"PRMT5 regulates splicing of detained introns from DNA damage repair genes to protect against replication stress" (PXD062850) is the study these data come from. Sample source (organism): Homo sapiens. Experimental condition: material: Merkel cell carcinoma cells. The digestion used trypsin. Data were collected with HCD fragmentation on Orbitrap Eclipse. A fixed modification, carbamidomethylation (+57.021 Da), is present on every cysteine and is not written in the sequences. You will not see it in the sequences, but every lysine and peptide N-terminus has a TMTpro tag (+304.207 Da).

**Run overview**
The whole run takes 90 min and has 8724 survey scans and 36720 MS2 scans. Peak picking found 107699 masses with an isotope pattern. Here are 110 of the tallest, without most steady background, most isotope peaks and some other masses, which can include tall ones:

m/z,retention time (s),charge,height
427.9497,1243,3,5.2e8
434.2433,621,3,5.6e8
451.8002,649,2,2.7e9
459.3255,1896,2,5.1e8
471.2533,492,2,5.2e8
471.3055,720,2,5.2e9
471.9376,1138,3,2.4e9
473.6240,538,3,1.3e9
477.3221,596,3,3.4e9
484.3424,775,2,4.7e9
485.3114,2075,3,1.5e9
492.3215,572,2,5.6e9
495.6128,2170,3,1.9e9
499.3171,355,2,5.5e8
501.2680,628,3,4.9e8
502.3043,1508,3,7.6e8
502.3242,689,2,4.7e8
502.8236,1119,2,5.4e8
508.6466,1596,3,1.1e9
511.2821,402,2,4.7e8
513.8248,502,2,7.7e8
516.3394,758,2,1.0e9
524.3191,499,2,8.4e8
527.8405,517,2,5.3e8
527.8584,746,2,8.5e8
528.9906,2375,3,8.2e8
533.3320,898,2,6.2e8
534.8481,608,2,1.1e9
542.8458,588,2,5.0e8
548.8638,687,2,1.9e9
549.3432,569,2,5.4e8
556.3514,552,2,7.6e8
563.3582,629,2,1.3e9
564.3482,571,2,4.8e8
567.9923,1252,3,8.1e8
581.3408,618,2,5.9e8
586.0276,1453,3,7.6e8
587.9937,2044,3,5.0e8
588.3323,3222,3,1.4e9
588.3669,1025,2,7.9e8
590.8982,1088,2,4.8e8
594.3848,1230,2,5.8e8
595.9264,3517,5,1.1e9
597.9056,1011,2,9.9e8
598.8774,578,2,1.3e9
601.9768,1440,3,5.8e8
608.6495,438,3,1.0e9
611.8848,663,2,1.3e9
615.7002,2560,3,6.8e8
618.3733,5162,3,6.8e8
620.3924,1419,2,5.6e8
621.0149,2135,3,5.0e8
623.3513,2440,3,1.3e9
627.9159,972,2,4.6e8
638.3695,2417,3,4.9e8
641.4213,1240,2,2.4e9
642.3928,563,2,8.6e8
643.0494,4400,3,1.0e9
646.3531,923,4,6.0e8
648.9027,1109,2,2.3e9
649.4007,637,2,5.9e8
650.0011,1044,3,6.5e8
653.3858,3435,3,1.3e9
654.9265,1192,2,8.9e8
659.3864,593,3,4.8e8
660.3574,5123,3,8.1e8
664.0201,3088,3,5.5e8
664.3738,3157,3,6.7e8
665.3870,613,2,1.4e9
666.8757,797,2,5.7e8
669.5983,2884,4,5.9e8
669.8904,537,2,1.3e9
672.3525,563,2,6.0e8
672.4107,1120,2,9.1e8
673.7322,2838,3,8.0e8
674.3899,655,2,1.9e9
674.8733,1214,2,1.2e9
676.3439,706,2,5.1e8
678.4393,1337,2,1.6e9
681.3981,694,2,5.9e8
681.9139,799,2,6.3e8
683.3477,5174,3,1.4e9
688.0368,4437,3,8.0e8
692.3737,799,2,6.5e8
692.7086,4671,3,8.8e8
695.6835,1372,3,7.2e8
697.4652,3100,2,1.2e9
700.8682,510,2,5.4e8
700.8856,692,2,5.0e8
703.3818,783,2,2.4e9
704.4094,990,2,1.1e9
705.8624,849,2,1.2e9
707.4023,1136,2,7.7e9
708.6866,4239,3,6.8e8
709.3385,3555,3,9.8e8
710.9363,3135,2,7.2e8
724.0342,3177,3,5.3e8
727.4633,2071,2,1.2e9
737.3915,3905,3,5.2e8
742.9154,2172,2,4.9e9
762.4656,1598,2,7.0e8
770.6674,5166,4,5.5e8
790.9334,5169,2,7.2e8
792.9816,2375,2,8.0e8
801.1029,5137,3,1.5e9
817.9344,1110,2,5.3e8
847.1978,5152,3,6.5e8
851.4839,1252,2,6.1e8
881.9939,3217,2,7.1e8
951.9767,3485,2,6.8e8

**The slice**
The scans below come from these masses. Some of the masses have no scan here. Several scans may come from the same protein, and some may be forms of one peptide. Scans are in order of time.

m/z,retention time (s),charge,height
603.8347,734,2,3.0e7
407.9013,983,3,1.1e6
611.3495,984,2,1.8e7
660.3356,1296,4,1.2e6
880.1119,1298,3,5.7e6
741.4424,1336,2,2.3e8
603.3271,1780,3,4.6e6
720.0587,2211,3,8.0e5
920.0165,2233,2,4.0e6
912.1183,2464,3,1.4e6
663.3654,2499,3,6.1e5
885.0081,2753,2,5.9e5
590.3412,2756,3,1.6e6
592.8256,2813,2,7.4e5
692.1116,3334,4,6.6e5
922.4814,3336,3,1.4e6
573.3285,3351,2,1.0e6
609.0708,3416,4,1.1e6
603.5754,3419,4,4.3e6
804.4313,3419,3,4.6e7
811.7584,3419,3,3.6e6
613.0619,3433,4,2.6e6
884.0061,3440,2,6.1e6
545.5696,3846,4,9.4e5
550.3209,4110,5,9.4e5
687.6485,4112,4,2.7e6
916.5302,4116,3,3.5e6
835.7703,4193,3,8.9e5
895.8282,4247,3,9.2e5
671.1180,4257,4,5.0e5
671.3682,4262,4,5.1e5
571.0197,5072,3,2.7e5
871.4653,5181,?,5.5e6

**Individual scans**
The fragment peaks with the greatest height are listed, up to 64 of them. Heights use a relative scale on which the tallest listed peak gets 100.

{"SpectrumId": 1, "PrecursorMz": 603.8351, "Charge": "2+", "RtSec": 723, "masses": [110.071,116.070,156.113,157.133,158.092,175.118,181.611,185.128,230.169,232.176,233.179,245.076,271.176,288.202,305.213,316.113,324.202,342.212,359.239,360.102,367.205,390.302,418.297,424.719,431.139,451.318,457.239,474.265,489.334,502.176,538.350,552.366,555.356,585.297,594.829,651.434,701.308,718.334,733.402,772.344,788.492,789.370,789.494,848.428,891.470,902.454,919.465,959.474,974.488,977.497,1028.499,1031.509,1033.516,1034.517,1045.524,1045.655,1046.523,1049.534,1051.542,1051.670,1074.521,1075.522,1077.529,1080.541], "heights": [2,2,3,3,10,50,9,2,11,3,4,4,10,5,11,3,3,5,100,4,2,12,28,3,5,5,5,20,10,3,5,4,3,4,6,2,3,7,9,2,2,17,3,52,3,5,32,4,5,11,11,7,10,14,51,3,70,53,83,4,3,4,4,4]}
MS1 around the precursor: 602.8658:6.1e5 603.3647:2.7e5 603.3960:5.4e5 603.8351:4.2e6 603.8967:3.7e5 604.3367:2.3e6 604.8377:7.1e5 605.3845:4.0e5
Candidate sequences:
1) IADEDALR, probability 99%
Annotated peaks: [(157.13, "internal AL-CO"), (158.09, "y1-NH3"), (175.12, "y1"), (185.13, "internal AL"), (245.08, "internal DE"), (271.18, "y2-NH3"), (288.20, "y2"), (305.21, "cleaved tag"), (316.11, "internal ADE"), (342.21, "y3-NH3"), (359.24, "y3"), (360.10, "internal DED"), (390.30, "a1"), (418.30, "b1"), (431.14, "internal ADED"), (457.24, "y4-NH3"), (474.27, "y4"), (489.33, "b2"), (585.30, "y5-H2O"), (594.83, "precursor-H2O++"), (701.31, "y6-NH3"), (718.33, "y6"), (733.40, "b4"), (772.34, "y7-NH3"), (789.37, "y7"), (848.43, "b5"), (891.47, "a6"), (919.47, "b6")]

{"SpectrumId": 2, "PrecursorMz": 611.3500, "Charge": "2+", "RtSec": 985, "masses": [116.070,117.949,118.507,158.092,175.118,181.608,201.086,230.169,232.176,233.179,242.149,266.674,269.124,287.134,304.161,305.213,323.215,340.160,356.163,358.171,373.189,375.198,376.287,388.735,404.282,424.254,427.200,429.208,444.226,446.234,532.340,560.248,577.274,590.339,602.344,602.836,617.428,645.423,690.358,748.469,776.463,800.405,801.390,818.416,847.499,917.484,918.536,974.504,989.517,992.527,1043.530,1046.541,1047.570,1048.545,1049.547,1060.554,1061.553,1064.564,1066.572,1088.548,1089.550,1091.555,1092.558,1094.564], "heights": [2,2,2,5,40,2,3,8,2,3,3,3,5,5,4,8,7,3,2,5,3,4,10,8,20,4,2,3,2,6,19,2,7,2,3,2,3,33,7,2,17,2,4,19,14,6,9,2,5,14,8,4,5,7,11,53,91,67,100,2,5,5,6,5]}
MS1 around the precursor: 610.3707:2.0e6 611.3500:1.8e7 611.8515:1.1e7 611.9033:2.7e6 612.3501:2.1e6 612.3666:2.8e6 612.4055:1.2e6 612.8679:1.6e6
Candidate sequences:
1) VQLMAAER, probability 99%
Annotated peaks: [(158.09, "y1-NH3"), (175.12, "y1"), (287.13, "y2-NH3"), (304.16, "y2"), (305.21, "cleaved tag"), (358.17, "y3-NH3"), (373.19, "internal QLM"), (375.20, "y3"), (376.29, "a1"), (404.28, "b1"), (429.21, "y4-NH3"), (444.23, "internal QLMA"), (446.23, "y4"), (532.34, "b2"), (560.25, "y5-NH3"), (577.27, "y5"), (602.34, "precursor-H2O++"), (602.84, "precursor-NH3++"), (617.43, "a3"), (645.42, "b3"), (690.36, "y6"), (748.47, "a4"), (776.46, "b4"), (800.41, "y7-H2O"), (801.39, "y7-NH3"), (818.42, "y7"), (847.50, "b5"), (918.54, "b6"), (1047.57, "b7")]

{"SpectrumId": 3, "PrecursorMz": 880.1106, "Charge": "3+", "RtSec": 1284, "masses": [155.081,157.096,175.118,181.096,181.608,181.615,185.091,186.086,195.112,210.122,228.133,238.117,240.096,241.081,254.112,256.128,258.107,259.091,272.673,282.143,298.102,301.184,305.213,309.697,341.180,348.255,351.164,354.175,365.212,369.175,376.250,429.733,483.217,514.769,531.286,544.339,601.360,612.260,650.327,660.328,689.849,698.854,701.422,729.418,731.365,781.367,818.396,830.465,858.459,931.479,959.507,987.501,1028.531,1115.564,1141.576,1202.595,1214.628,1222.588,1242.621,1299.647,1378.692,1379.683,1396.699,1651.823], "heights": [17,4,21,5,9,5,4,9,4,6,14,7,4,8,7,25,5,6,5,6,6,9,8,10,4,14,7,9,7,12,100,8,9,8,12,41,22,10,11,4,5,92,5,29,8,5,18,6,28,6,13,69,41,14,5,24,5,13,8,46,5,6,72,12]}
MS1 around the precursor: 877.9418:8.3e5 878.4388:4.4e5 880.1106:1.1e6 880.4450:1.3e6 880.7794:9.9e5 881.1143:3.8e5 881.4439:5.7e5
Candidate sequences:
1) APAGQEEPGTPPSSPLSAEQLDR, probability 99%
Annotated peaks: [(155.08, "internal PG"), (157.10, "internal PS-CO"), (175.12, "y1"), (185.09, "internal PS"), (186.09, "internal GQ"), (195.11, "internal PP"), (238.12, "internal PGT-H2O"), (240.10, "internal QE-H2O"), (241.08, "internal EE-H2O"), (256.13, "internal PGT"), (258.11, "internal QE"), (259.09, "internal EE"), (282.14, "internal PPS"), (305.21, "cleaved tag"), (348.26, "a1"), (354.18, "internal PAGQ"), (369.18, "internal PPSS"), (376.25, "b1"), (483.22, "internal PAGQE"), (514.77, "y9++"), (531.29, "y4"), (544.34, "b3"), (601.36, "b4"), (612.26, "internal PAGQEE"), (650.33, "y12++"), (660.33, "y5"), (689.85, "y13-H2O++"), (698.85, "y13++"), (701.42, "a5"), (729.42, "b5"), (731.37, "y6"), (818.40, "y7"), (830.47, "a6"), (858.46, "b6"), (931.48, "y8"), (959.51, "a7"), (987.50, "b7"), (1028.53, "y9"), (1115.56, "y10"), (1141.58, "b9"), (1202.60, "y11"), (1214.63, "a10"), (1242.62, "b10"), (1299.65, "y12"), (1378.69, "y13-H2O"), (1379.68, "y13-NH3"), (1396.70, "y13"), (1651.82, "y16")]

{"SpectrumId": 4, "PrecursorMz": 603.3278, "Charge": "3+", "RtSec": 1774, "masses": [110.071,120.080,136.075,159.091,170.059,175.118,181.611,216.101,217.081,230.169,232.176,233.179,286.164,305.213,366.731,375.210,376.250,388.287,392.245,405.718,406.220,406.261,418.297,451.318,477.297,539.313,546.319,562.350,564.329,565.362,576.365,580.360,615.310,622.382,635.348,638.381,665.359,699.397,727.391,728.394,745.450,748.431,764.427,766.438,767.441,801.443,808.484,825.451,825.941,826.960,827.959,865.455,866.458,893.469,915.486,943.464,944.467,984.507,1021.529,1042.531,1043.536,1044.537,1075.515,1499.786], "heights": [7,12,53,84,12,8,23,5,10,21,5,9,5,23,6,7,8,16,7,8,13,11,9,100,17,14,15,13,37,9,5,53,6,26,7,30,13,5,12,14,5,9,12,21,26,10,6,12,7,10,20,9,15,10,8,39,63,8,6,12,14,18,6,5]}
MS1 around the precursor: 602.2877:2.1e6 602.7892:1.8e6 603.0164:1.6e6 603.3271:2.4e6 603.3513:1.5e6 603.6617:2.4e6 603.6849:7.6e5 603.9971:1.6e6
Candidate sequences:
1) TASYTDVWEK, probability 99%
Annotated peaks: [(136.08, "imm. Y"), (159.09, "imm. W"), (217.08, "internal TD"), (305.21, "cleaved tag"), (375.21, "y3-NH3++"), (406.26, "b1"), (451.32, "y1"), (477.30, "b2"), (546.32, "b3-H2O"), (562.35, "y2-H2O"), (564.33, "b3"), (580.36, "y2"), (699.40, "a4"), (727.39, "b4"), (748.43, "y3-H2O"), (766.44, "y3"), (943.46, "b6"), (1042.53, "b7"), (1043.54, "b7 iso1")]
Probably mixed in: SFVYGGCLGNK/3 at m/z 604.00, with b2 539.31, y2 565.36, y3 622.38, b3 638.38, b4 801.44, b6 915.49, b7 1075.52

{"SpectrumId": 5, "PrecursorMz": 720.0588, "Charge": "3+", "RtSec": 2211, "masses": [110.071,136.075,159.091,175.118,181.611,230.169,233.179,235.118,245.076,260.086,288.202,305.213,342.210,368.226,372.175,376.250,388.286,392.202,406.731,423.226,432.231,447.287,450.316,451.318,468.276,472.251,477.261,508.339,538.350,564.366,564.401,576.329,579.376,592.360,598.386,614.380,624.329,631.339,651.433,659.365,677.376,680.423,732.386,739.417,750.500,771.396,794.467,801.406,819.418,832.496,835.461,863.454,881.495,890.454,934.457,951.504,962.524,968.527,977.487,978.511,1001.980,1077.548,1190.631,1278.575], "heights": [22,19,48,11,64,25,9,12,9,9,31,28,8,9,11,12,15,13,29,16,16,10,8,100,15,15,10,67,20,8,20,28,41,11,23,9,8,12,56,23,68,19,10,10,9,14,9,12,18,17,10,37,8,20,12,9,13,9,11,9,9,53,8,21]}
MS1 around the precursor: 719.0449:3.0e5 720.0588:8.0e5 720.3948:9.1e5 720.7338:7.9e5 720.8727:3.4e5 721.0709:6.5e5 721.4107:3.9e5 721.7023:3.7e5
Candidate sequences:
1) AAETWVDISSNTAGK, probability 99%
Annotated peaks: [(159.09, "imm. W"), (305.21, "cleaved tag"), (376.25, "b1"), (447.29, "b2"), (451.32, "y1"), (508.34, "y2"), (576.33, "b3"), (579.38, "y3"), (659.37, "b4-H2O"), (677.38, "b4"), (680.42, "y4"), (732.39, "y11-H2O++"), (794.47, "y5"), (835.46, "a5"), (863.45, "b5"), (881.50, "y6"), (951.50, "y7-NH3"), (962.52, "b6"), (968.53, "y7"), (1077.55, "b7"), (1190.63, "b8")]

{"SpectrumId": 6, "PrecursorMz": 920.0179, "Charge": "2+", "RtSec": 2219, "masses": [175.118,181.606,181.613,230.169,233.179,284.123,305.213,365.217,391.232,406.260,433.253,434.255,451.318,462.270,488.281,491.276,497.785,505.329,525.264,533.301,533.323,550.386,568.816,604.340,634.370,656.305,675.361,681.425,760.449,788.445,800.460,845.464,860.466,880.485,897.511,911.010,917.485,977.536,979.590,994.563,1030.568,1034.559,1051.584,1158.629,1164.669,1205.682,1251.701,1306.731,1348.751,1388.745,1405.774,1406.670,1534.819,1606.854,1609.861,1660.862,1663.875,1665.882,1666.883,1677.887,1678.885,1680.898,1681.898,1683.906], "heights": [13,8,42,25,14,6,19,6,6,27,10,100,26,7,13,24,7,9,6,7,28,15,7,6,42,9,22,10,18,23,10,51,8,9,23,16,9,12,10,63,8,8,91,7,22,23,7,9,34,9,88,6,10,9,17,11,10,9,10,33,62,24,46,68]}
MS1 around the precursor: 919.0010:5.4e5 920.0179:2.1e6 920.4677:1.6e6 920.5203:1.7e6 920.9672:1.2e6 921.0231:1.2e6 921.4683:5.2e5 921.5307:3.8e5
Candidate sequences:
1) EGPSLGPPPVASALSR, probability 99%
Annotated peaks: [(175.12, "y1"), (305.21, "cleaved tag"), (365.22, "internal LGPP"), (391.23, "internal PPPV"), (406.26, "a1"), (434.26, "b1"), (462.27, "internal PPPVA"), (491.28, "b2"), (497.79, "y10++"), (533.30, "y5"), (604.34, "y6"), (675.36, "b4"), (760.45, "a5"), (788.45, "b5"), (800.46, "y8"), (845.46, "b6"), (880.49, "y9-NH3"), (897.51, "y9"), (911.01, "precursor-H2O++"), (977.54, "y10-NH3"), (994.56, "y10"), (1034.56, "y11-NH3"), (1051.58, "y11"), (1164.67, "y12"), (1251.70, "y13"), (1306.73, "b11"), (1348.75, "y14"), (1388.75, "y15-NH3"), (1405.77, "y15")]

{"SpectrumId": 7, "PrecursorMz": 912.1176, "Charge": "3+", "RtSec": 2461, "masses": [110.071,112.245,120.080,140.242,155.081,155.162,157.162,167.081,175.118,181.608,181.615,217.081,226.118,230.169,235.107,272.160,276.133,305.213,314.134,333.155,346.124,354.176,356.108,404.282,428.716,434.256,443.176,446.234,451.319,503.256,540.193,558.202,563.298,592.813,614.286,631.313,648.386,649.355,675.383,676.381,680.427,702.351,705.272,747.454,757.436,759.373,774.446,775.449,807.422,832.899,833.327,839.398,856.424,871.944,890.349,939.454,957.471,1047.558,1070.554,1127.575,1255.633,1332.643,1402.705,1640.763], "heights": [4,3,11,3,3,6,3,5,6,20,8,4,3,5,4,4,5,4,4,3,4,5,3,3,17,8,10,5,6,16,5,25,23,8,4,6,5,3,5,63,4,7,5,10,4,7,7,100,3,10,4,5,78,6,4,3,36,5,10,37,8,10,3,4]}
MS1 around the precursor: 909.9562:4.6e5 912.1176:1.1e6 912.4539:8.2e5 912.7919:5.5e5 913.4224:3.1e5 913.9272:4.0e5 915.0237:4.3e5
Candidate sequences:
1) EELVPSEEDFQGITPGAQGPSSR, probability 99%
Annotated peaks: [(120.08, "imm. F"), (155.08, "internal PG"), (175.12, "y1"), (217.08, "internal SE"), (226.12, "internal PGA"), (272.16, "internal GIT"), (276.13, "internal FQ"), (305.21, "cleaved tag"), (314.13, "internal PSE"), (333.16, "internal FQG"), (346.12, "internal SEE"), (354.18, "internal PGAQ"), (428.72, "y9++"), (434.26, "b1"), (443.18, "internal PSEE"), (446.23, "y4"), (503.26, "y5"), (558.20, "internal PSEED"), (563.30, "b2"), (614.29, "y6-NH3"), (631.31, "y6"), (648.39, "a3"), (676.38, "b3"), (702.35, "y7"), (705.27, "internal PSEEDF"), (747.45, "a4"), (757.44, "b4-H2O"), (759.37, "y8"), (775.45, "b4"), (839.40, "y9-NH3"), (856.42, "y9"), (939.45, "y10-H2O"), (957.47, "y10"), (1070.55, "y11"), (1127.58, "y12"), (1255.63, "y13"), (1332.64, "b9"), (1402.71, "y14")]

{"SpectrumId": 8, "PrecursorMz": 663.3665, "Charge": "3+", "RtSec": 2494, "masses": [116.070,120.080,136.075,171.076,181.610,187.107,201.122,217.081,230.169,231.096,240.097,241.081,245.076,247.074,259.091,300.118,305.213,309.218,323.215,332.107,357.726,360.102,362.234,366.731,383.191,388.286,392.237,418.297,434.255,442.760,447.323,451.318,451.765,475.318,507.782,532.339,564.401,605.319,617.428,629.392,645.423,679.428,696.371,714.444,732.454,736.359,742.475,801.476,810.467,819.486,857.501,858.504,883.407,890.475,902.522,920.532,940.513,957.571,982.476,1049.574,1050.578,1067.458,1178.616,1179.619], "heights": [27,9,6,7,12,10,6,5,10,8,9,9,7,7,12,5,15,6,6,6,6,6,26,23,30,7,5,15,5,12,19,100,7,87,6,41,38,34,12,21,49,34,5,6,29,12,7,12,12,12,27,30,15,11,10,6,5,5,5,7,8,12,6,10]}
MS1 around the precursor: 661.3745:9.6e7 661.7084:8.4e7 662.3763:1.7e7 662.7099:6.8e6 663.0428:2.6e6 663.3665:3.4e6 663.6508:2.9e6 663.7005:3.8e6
Candidate sequences:
1) LGGISSTEEMDLK, probability 99%
Annotated peaks: [(201.12, "internal IS"), (231.10, "internal TE"), (241.08, "internal EE-H2O"), (247.07, "internal MD"), (259.09, "internal EE"), (305.21, "cleaved tag"), (418.30, "b1"), (447.32, "a2"), (451.32, "y1"), (475.32, "b2"), (532.34, "b3"), (564.40, "y2"), (617.43, "a4"), (645.42, "b4"), (679.43, "y3"), (714.44, "b5-H2O"), (732.45, "b5"), (801.48, "b6-H2O"), (810.47, "y4"), (819.49, "b6"), (902.52, "b7-H2O"), (920.53, "b7"), (1049.57, "b8"), (1050.58, "b8 iso1"), (1178.62, "b9")]

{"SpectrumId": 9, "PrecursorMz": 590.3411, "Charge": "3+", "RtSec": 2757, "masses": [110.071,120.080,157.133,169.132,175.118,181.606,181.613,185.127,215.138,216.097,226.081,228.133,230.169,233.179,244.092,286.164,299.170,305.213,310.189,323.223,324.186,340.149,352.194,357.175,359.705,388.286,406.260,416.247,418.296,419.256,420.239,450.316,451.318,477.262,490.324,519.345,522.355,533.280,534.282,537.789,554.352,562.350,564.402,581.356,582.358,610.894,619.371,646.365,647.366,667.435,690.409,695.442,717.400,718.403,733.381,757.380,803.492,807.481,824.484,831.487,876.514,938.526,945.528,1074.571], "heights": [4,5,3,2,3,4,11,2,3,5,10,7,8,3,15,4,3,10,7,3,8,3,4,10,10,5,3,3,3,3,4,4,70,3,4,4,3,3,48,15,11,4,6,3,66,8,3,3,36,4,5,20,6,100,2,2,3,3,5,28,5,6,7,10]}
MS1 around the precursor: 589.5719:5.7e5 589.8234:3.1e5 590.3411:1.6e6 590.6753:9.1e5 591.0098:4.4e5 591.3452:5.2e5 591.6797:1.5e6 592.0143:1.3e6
Candidate sequences:
1) NDIAINELMK, probability 99%
Annotated peaks: [(157.13, "internal IA-CO"), (185.13, "internal IA"), (216.10, "internal NE-CO"), (226.08, "internal NE-H2O"), (228.13, "internal IN"), (244.09, "internal NE"), (299.17, "internal AIN"), (305.21, "cleaved tag"), (357.18, "internal INE"), (419.26, "b1"), (451.32, "y1"), (534.28, "b2"), (582.36, "y2"), (619.37, "a3"), (647.37, "b3"), (690.41, "a4"), (695.44, "y3"), (718.40, "b4"), (803.49, "a5"), (824.48, "y4"), (831.49, "b5"), (938.53, "y5"), (945.53, "b6"), (1074.57, "b7")]

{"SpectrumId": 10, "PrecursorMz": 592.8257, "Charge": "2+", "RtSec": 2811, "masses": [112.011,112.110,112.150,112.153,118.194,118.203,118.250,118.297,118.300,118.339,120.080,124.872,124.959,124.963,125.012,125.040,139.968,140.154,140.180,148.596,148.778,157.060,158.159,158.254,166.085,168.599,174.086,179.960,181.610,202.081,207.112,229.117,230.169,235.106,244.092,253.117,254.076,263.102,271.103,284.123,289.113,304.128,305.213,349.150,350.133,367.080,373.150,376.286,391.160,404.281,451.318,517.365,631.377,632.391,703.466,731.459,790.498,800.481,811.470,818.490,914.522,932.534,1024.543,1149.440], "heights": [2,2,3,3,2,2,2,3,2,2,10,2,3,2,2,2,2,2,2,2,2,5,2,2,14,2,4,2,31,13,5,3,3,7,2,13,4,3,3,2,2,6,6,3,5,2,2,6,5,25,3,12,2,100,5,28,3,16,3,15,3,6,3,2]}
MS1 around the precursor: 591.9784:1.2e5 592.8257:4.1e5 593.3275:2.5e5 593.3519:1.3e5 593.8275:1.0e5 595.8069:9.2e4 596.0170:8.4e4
Candidate sequences:
1) VLDVSNSF, probability 99%
Annotated peaks: [(120.08, "imm. F"), (166.09, "y1"), (174.09, "internal SN-CO"), (202.08, "internal SN"), (229.12, "internal LD"), (235.11, "y2-H2O"), (253.12, "y2"), (271.10, "internal SNS-H2O"), (289.11, "internal SNS"), (305.21, "cleaved tag"), (349.15, "y3-H2O"), (350.13, "y3-NH3"), (376.29, "a1"), (404.28, "b1"), (517.37, "b2"), (632.39, "b3"), (703.47, "a4"), (731.46, "b4"), (790.50, "a5"), (800.48, "b5-H2O"), (818.49, "b5"), (914.52, "b6-H2O"), (932.53, "b6")]

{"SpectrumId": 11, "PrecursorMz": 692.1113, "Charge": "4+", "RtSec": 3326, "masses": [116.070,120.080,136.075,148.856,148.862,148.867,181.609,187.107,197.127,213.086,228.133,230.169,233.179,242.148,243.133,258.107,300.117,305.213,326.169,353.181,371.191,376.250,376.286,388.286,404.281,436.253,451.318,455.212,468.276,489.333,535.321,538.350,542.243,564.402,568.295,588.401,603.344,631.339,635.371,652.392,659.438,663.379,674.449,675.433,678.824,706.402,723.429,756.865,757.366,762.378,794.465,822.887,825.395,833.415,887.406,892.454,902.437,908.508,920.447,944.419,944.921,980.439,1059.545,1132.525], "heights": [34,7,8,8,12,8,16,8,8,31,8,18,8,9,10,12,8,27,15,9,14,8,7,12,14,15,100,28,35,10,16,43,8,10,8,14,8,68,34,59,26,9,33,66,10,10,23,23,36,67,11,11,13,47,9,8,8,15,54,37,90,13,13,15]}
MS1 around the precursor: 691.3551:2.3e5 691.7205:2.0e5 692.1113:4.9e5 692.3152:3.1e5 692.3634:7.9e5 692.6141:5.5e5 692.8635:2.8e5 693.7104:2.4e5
Candidate sequences:
1) YYMASPDLEIQEINAANSK, probability 99%
Annotated peaks: [(136.08, "imm. Y"), (213.09, "internal PD"), (228.13, "internal IN"), (242.15, "internal IQ"), (243.13, "internal LE"), (258.11, "internal QE"), (300.12, "internal SPD"), (305.21, "cleaved tag"), (326.17, "internal PDL"), (353.18, "internal EIQ-H2O"), (371.19, "internal EIQ"), (451.32, "y1"), (455.21, "internal PDLE"), (468.28, "b1"), (538.35, "y2"), (568.30, "internal PDLEI"), (603.34, "a2"), (631.34, "b2"), (635.37, "y3-NH3"), (652.39, "y3"), (706.40, "y4-NH3"), (723.43, "y4"), (762.38, "b3"), (794.47, "y5"), (833.42, "b4"), (892.45, "a5"), (902.44, "b5-H2O"), (908.51, "y6"), (920.45, "b5"), (1132.53, "b7")]

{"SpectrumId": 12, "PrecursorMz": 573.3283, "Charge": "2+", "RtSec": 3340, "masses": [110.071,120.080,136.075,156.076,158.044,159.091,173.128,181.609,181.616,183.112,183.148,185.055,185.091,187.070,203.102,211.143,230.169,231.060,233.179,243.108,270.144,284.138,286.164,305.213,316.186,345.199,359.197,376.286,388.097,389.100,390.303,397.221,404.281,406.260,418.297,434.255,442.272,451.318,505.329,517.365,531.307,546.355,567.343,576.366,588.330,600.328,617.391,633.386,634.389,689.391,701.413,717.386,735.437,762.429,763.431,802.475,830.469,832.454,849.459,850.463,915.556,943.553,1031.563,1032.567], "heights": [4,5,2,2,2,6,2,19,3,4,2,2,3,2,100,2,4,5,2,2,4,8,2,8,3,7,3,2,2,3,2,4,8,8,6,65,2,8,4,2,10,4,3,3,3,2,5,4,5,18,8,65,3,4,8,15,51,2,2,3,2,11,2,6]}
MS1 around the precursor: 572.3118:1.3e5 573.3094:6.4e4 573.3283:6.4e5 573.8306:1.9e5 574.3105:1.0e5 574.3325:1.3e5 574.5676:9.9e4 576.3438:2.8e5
Candidate sequences:
1) EPWLLPS, probability 85%
Annotated peaks: [(159.09, "imm. W"), (183.15, "internal LP-CO"), (185.09, "y2-H2O"), (203.10, "y2"), (211.14, "internal LP"), (284.14, "internal PW"), (305.21, "cleaved tag"), (316.19, "y3"), (397.22, "internal PWL"), (406.26, "a1"), (434.26, "b1"), (531.31, "b2"), (689.39, "a3"), (717.39, "b3"), (802.48, "a4"), (830.47, "b4"), (915.56, "a5"), (943.55, "b5")]

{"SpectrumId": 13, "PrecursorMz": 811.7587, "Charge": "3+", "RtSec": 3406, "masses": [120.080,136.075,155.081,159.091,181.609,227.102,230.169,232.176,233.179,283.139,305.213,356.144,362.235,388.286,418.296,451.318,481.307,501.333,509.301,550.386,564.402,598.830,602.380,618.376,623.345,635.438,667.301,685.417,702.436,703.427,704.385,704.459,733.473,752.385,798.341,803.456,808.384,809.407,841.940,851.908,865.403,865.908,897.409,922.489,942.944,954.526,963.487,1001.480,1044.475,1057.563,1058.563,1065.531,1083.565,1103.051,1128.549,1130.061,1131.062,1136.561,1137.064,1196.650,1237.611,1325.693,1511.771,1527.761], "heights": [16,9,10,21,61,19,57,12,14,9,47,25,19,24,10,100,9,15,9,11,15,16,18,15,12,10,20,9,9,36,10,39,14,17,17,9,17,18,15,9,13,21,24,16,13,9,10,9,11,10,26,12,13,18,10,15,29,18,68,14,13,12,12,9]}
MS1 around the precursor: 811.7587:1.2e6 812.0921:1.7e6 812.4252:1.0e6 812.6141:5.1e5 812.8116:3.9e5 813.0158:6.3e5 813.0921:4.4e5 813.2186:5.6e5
Candidate sequences:
1) GFNEGLWEIENNPGVK with a sodium ion in place of a proton (+21.982 Da); the site is not settled, probability 90%
Annotated peaks: [(120.08, "imm. F"), (159.09, "imm. W"), (305.21, "cleaved tag"), (362.24, "b1"), (451.32, "y1"), (481.31, "a2"), (509.30, "b2"), (550.39, "y2"), (598.83, "y8++"), (623.35, "b3"), (704.46, "y4"), (752.39, "b4"), (809.41, "b5"), (922.49, "b6"), (1083.57, "y7"), (1196.65, "y8"), (1237.61, "b8"), (1325.69, "y9"), (1511.77, "y10")]

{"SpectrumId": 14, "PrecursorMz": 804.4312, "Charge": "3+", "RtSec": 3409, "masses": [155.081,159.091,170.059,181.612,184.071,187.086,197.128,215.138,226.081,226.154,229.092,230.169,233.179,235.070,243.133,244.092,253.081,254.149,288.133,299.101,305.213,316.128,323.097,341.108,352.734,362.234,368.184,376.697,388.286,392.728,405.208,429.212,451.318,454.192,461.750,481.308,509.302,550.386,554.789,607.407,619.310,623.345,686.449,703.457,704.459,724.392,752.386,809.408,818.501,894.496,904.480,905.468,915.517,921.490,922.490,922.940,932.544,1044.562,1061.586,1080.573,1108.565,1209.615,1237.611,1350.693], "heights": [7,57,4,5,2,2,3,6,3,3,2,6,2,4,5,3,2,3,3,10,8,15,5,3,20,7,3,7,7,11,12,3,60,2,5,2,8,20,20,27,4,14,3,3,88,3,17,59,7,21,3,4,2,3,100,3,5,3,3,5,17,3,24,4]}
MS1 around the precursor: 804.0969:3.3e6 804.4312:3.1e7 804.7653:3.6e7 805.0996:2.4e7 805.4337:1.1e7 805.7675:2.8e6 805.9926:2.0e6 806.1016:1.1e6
Relative to scan 13, this peptide measures about 21.98 Da lighter. Recurring here: scan 13's b3, b4, b5, b6, b8, y1, y2 and y4. Moved by the same mass: scan 13's y7 to 1061.59.
Candidate sequences:
1) GFNEGLWEIENNPGVK, probability 99%
Annotated peaks: [(155.08, "internal PG"), (159.09, "imm. W"), (215.14, "internal EI-CO"), (226.08, "internal NE-H2O"), (229.09, "internal NN"), (243.13, "internal EI"), (244.09, "internal NE"), (254.15, "internal PGV"), (288.13, "internal WE-CO"), (305.21, "cleaved tag"), (316.13, "internal WE"), (352.73, "y4++"), (362.23, "b1"), (429.21, "internal LWE"), (451.32, "y1"), (481.31, "a2"), (509.30, "b2"), (550.39, "y2"), (607.41, "y3"), (623.35, "b3"), (686.45, "y4-H2O"), (704.46, "y4"), (724.39, "a4"), (752.39, "b4"), (809.41, "b5"), (818.50, "y5"), (894.50, "a6"), (904.48, "b6-H2O"), (905.47, "b6-NH3"), (915.52, "y6-NH3"), (922.49, "b6"), (932.54, "y6"), (1044.56, "y7-NH3"), (1061.59, "y7"), (1080.57, "a7"), (1108.57, "b7"), (1209.62, "a8"), (1237.61, "b8"), (1350.69, "b9")]

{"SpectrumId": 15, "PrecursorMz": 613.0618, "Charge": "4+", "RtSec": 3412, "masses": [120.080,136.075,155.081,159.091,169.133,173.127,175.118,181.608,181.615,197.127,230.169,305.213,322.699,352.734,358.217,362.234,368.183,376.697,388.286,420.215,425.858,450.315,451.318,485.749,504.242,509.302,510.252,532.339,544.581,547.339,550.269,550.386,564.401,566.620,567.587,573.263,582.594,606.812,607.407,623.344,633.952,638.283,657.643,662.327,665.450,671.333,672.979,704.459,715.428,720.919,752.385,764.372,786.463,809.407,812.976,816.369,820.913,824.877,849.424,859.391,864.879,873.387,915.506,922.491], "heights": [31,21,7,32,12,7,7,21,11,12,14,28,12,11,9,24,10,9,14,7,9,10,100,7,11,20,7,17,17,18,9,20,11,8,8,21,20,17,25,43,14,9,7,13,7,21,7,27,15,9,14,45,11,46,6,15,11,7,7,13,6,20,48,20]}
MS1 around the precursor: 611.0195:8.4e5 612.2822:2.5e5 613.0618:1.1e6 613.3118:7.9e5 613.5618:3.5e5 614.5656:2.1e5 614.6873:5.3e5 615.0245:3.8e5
Relative to scan 14, the neutral mass is about 37.95 Da heavier. The peaks in common include that scan's b4, b5, b6, y1, y2, y3, y4 and y4++.
Candidate sequences:
1) GFNEGLWEIENNPGVK plus a calcium ion in place of two protons (+37.947 Da), site not determined, probability 90%
Annotated peaks: [(120.08, "imm. F"), (155.08, "internal PG"), (159.09, "imm. W"), (305.21, "cleaved tag"), (352.73, "y4++"), (362.23, "b1"), (451.32, "y1"), (509.30, "b2"), (550.27, "y7++"), (550.39, "y2"), (606.81, "y8++"), (607.41, "y3"), (623.34, "b3"), (662.33, "y9-H2O++"), (671.33, "y9++"), (704.46, "y4"), (752.39, "b4"), (764.37, "y10++"), (809.41, "b5"), (820.91, "y11++"), (849.42, "y12++"), (922.49, "b6")]

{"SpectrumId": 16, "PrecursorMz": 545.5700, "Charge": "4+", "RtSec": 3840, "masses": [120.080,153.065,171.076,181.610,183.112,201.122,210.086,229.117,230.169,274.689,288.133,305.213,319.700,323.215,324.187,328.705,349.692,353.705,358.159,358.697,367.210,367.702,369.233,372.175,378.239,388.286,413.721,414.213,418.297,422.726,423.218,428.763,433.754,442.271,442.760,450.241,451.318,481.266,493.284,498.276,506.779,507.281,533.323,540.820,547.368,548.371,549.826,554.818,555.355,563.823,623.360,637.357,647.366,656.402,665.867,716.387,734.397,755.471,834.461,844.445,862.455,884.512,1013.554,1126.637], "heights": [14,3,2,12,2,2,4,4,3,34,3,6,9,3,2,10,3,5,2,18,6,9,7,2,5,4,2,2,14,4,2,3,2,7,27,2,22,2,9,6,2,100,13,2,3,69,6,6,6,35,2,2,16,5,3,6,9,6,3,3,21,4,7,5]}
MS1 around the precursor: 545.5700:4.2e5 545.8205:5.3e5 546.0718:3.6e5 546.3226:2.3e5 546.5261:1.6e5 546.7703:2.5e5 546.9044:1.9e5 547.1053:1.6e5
Candidate sequences:
1) HLTVEELFGTSLPK, probability 99%
Annotated peaks: [(120.08, "imm. F"), (183.11, "internal TV-H2O"), (201.12, "internal TV"), (229.12, "internal VE"), (274.69, "y2++"), (305.21, "cleaved tag"), (319.70, "b3-H2O++"), (328.71, "b3++"), (358.16, "internal VEE"), (369.23, "b4-H2O++"), (372.18, "internal EEL"), (378.24, "b4++"), (433.75, "b5-H2O++"), (442.27, "b1"), (442.76, "b5++"), (451.32, "y1"), (498.28, "b6-H2O++"), (507.28, "b6++"), (548.37, "y2"), (554.82, "b7-H2O++"), (555.36, "b2"), (563.82, "b7++"), (637.36, "b8++"), (656.40, "b3"), (665.87, "b9++"), (716.39, "b10++"), (755.47, "b4"), (884.51, "b5"), (1013.55, "b6"), (1126.64, "b7")]

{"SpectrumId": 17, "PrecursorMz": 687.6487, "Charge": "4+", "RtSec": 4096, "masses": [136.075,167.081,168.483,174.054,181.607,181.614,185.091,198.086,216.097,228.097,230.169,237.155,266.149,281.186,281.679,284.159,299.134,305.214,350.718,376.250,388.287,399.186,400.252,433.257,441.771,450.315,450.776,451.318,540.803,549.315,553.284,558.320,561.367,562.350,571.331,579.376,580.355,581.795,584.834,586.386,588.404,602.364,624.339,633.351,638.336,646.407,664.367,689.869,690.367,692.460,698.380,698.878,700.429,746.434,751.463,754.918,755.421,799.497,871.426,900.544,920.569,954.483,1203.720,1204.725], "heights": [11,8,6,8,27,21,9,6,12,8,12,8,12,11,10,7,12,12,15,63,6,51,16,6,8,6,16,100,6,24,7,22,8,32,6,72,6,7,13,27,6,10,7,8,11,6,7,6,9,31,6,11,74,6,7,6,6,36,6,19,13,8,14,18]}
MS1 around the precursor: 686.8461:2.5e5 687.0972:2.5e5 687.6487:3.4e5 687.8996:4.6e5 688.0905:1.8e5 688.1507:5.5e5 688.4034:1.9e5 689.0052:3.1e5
Candidate sequences:
1) APLNVTNTAGTSLPSVDLLQK, probability 99%
Annotated peaks: [(167.08, "internal PS-H2O"), (185.09, "internal PS"), (198.09, "internal TN-H2O"), (216.10, "internal TN"), (266.15, "internal PSV-H2O"), (281.68, "y2-NH3++"), (284.16, "internal PSV"), (305.21, "cleaved tag"), (376.25, "b1"), (399.19, "internal PSVD"), (451.32, "y1"), (561.37, "y2-H2O"), (562.35, "y2-NH3"), (579.38, "y2"), (586.39, "b3"), (602.36, "y8++"), (692.46, "y3"), (700.43, "b4"), (799.50, "b5"), (900.54, "b6"), (920.57, "y5"), (1203.72, "y8"), (1204.73, "y8 iso1")]

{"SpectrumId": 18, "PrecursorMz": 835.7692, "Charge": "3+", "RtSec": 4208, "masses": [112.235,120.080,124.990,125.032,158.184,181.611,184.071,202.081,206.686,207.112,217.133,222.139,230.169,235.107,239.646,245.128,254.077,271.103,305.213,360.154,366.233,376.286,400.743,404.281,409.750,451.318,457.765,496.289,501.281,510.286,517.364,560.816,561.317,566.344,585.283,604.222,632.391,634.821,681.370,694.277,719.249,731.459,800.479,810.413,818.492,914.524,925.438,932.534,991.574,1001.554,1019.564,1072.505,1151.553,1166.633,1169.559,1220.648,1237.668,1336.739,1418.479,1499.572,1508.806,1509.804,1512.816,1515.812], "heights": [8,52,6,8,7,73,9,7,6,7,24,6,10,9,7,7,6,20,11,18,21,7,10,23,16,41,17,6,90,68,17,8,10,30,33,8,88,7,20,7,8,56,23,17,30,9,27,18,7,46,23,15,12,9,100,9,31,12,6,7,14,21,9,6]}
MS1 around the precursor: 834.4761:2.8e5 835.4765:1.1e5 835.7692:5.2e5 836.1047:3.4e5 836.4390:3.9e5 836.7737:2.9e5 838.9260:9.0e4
Against scan 10, the neutral mass is about 1320.65 Da heavier. The peaks in common include that scan's b1, b2, b3, b4, b5 and b6.
Candidate sequences:
1) VLDVSNSFAVPFDEDDK, probability 99%
Annotated peaks: [(120.08, "imm. F"), (184.07, "internal SN-H2O"), (202.08, "internal SN"), (207.11, "internal SF-CO"), (217.13, "internal PF-CO"), (235.11, "internal SF"), (245.13, "internal PF"), (305.21, "cleaved tag"), (360.15, "internal PFD"), (376.29, "a1"), (404.28, "b1"), (451.32, "y1"), (517.36, "b2"), (566.34, "y2"), (585.28, "y7++"), (604.22, "internal PFDED"), (632.39, "b3"), (634.82, "y8++"), (681.37, "y3"), (719.25, "internal PFDEDD"), (731.46, "b4"), (800.48, "b5-H2O"), (810.41, "y4"), (818.49, "b5"), (914.52, "b6-H2O"), (925.44, "y5"), (932.53, "b6"), (991.57, "a7"), (1001.55, "b7-H2O"), (1019.56, "b7"), (1072.51, "y6"), (1151.55, "y7-H2O"), (1166.63, "b8"), (1169.56, "y7"), (1220.65, "b9-NH3"), (1237.67, "b9"), (1336.74, "b10")]

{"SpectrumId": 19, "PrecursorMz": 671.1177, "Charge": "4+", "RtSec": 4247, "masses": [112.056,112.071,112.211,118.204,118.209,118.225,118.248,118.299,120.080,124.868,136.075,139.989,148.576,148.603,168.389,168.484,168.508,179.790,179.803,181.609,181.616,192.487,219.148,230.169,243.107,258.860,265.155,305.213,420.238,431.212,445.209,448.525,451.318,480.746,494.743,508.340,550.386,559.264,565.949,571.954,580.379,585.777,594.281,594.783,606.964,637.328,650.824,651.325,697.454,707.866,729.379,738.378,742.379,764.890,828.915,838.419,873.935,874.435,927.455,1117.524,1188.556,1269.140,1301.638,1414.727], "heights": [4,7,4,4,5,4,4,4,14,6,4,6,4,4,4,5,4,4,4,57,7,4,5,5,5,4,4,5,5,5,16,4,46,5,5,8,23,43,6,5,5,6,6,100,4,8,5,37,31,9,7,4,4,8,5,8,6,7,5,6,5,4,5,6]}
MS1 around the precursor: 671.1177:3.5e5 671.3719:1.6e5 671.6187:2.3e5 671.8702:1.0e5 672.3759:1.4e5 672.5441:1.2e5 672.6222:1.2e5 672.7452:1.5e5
Candidate sequences:
1) GHTECVEALINQGASIFVK, probability 99%
Annotated peaks: [(120.08, "imm. F"), (243.11, "internal NQ"), (305.21, "cleaved tag"), (445.21, "b5++"), (451.32, "y1"), (494.74, "b6++"), (550.39, "y2"), (559.26, "b7++"), (585.78, "b8-H2O++"), (594.78, "b8++"), (651.33, "b9++"), (697.45, "y3"), (707.87, "b10++"), (729.38, "b4"), (764.89, "b11++"), (828.92, "b12++"), (927.46, "b15-H2O++"), (1117.52, "b7"), (1188.56, "b8"), (1301.64, "b9"), (1414.73, "b10")]

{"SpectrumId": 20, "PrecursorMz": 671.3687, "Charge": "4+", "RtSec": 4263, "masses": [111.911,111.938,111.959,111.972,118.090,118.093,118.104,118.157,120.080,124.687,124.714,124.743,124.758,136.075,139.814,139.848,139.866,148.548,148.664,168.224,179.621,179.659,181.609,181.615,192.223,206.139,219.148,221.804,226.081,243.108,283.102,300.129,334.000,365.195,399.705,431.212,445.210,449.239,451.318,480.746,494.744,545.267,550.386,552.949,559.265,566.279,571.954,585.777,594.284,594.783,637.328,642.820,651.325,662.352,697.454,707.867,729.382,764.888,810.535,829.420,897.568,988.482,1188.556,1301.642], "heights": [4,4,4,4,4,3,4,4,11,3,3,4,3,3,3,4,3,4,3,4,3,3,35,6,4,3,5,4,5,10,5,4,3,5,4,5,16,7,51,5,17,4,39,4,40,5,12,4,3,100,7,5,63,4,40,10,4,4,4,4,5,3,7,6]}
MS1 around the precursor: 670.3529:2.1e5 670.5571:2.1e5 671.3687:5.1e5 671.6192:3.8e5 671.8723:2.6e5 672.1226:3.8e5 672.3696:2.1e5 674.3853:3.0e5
Candidate sequences:
1) GHTECVEALINQGASIFVK isolated at M+1, probability 99%
Annotated peaks: [(120.08, "imm. F"), (243.11, "internal NQ"), (300.13, "internal NQG"), (365.20, "b4++"), (445.21, "b5++"), (451.32, "y1"), (494.74, "b6++"), (550.39, "y2"), (559.27, "b7++"), (585.78, "b8-H2O++"), (594.78, "b8++"), (651.33, "b9++"), (697.45, "y3"), (707.87, "b10++"), (729.38, "b4"), (764.89, "b11++"), (810.54, "y4"), (897.57, "y5"), (988.48, "b6"), (1188.56, "b8"), (1301.64, "b9")]

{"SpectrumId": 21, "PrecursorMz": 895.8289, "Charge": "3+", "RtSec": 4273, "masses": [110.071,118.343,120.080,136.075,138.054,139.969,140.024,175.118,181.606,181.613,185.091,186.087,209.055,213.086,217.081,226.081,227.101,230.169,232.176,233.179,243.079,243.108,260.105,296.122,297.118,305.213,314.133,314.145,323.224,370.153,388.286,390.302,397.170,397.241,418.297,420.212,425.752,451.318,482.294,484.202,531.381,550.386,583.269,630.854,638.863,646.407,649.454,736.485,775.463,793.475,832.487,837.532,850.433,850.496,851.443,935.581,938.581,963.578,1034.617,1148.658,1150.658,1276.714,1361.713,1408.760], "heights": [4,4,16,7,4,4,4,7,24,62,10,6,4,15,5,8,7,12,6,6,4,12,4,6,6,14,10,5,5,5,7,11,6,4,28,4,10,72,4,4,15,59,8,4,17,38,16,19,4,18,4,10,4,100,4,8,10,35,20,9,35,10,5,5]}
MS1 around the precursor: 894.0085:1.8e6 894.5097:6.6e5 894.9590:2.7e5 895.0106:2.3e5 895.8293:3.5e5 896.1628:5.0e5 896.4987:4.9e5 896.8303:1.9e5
Candidate sequences:
1) LIDFGIANQMQPDTTSVVK, probability 99%
Annotated peaks: [(120.08, "imm. F"), (185.09, "internal PD-CO"), (186.09, "internal AN"), (213.09, "internal PD"), (217.08, "internal DT"), (243.11, "internal NQ"), (260.11, "internal QM"), (296.12, "internal PDT-H2O"), (305.21, "cleaved tag"), (314.13, "internal PDT"), (314.15, "internal ANQ"), (390.30, "a1"), (418.30, "b1"), (451.32, "y1"), (531.38, "b2"), (550.39, "y2"), (630.85, "y9-H2O++"), (646.41, "b3"), (649.45, "y3"), (736.49, "y4"), (775.46, "b4-H2O"), (793.48, "b4"), (832.49, "b5-H2O"), (837.53, "y5"), (850.50, "b5"), (935.58, "a6"), (938.58, "y6"), (963.58, "b6"), (1034.62, "b7"), (1148.66, "b8"), (1150.66, "y8"), (1276.71, "b9")]

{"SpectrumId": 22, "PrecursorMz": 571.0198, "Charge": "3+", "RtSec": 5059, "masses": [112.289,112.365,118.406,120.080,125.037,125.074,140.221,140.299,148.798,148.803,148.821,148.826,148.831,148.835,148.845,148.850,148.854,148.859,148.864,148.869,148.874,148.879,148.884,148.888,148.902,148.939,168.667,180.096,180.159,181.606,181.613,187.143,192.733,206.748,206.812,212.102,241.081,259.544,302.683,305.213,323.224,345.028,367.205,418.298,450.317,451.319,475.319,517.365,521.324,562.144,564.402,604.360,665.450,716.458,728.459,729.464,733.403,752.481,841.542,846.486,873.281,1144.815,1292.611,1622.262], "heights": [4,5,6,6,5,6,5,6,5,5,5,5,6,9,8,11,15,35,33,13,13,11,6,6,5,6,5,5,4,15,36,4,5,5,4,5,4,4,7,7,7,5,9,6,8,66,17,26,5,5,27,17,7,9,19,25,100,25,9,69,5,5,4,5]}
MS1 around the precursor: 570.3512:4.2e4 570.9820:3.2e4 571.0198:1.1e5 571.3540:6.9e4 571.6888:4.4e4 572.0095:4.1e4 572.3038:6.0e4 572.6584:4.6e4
Candidate sequences:
1) GLEELISTLK, probability 99%
Annotated peaks: [(305.21, "cleaved tag"), (451.32, "y1"), (475.32, "b2"), (564.40, "y2"), (604.36, "b3"), (665.45, "y3"), (733.40, "b4"), (752.48, "y4"), (846.49, "b5")]

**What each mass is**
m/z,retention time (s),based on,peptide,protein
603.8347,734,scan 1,IADEDALR,RNF40
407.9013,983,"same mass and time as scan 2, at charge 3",VQLMAAER,RNF40
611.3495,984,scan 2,VQLMAAER,RNF40
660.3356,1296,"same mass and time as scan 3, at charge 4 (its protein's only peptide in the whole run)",APAGQEEPGTPPSSPLSAEQLDR,UNG (rests on one peptide)
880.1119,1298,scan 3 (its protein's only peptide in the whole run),APAGQEEPGTPPSSPLSAEQLDR,UNG (rests on one peptide)
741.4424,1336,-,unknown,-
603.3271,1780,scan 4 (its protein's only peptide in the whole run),TASYTDVWEK,GLT8D1 (rests on one peptide)
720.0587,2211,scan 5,AAETWVDISSNTAGK,GANAB
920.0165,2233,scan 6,EGPSLGPPPVASALSR,RNF40
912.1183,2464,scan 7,EELVPSEEDFQGITPGAQGPSSR,RNF40
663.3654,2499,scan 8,LGGISSTEEMDLK,RNF40
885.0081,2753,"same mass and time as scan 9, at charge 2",NDIAINELMK,PSMD7
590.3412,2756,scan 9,NDIAINELMK,PSMD7
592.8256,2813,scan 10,VLDVSNSF,PSMD7
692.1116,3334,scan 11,YYMASPDLEIQEINAANSK,PDK2
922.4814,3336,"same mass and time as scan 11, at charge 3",YYMASPDLEIQEINAANSK,PDK2
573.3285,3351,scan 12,EPWLLPS,GANAB
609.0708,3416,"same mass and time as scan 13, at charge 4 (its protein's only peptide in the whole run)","GFNEGLWEIENNPGVK plus a sodium ion in place of a proton (+21.982 Da), site not determined",HDGFL3 (rests on one peptide)
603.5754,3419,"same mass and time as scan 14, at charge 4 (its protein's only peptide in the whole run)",GFNEGLWEIENNPGVK,HDGFL3 (rests on one peptide)
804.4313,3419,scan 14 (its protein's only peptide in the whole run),GFNEGLWEIENNPGVK,HDGFL3 (rests on one peptide)
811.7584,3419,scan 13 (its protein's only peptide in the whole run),GFNEGLWEIENNPGVK with a sodium ion in place of a proton (+21.982 Da) (unlocalised),HDGFL3 (rests on one peptide)
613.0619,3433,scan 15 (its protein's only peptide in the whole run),GFNEGLWEIENNPGVK with a calcium ion in place of two protons (+37.947 Da) (unlocalised),HDGFL3 (rests on one peptide)
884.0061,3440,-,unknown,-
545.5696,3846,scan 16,HLTVEELFGTSLPK,DCP1A
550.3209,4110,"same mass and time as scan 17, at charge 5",APLNVTNTAGTSLPSVDLLQK,DCP1A
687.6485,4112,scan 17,APLNVTNTAGTSLPSVDLLQK,DCP1A
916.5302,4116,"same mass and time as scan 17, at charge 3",APLNVTNTAGTSLPSVDLLQK,DCP1A
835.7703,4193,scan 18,VLDVSNSFAVPFDEDDK,PSMD7
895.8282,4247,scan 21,LIDFGIANQMQPDTTSVVK,TTK
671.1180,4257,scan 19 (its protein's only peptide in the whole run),GHTECVEALINQGASIFVK,ANKRD44 (rests on one peptide)
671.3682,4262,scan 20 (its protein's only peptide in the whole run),GHTECVEALINQGASIFVK isolated at M+1,ANKRD44 (rests on one peptide)
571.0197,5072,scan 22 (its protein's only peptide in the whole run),GLEELISTLK,CEP290 (rests on one peptide)
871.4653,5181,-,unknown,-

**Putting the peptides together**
- Scans 1, 2, 6, 7 and 8: 5 peptides of E3 ubiquitin-protein ligase BRE1B (RNF40, O75150). These scans cover residues 38-50, 580-602, 618-633, 687-694 and 721-728 of its 1001 residues.
- Scans 5 and 12: 2 peptides of Neutral alpha-glucosidase AB (GANAB, Q14697). These scans cover residues 318-332 and 685-691 of its 944 residues.
- Scans 9, 10 and 18: 3 peptides of 26S proteasome non-ATPase regulatory subunit 7 (PSMD7, P51665). These scans cover residues 47-63 and 104-113 of its 324 residues.
- Scans 16 and 17: 2 peptides of mRNA-decapping enzyme 1A (DCP1A, Q9NPI6). These scans cover residues 216-229 and 377-397 of its 582 residues.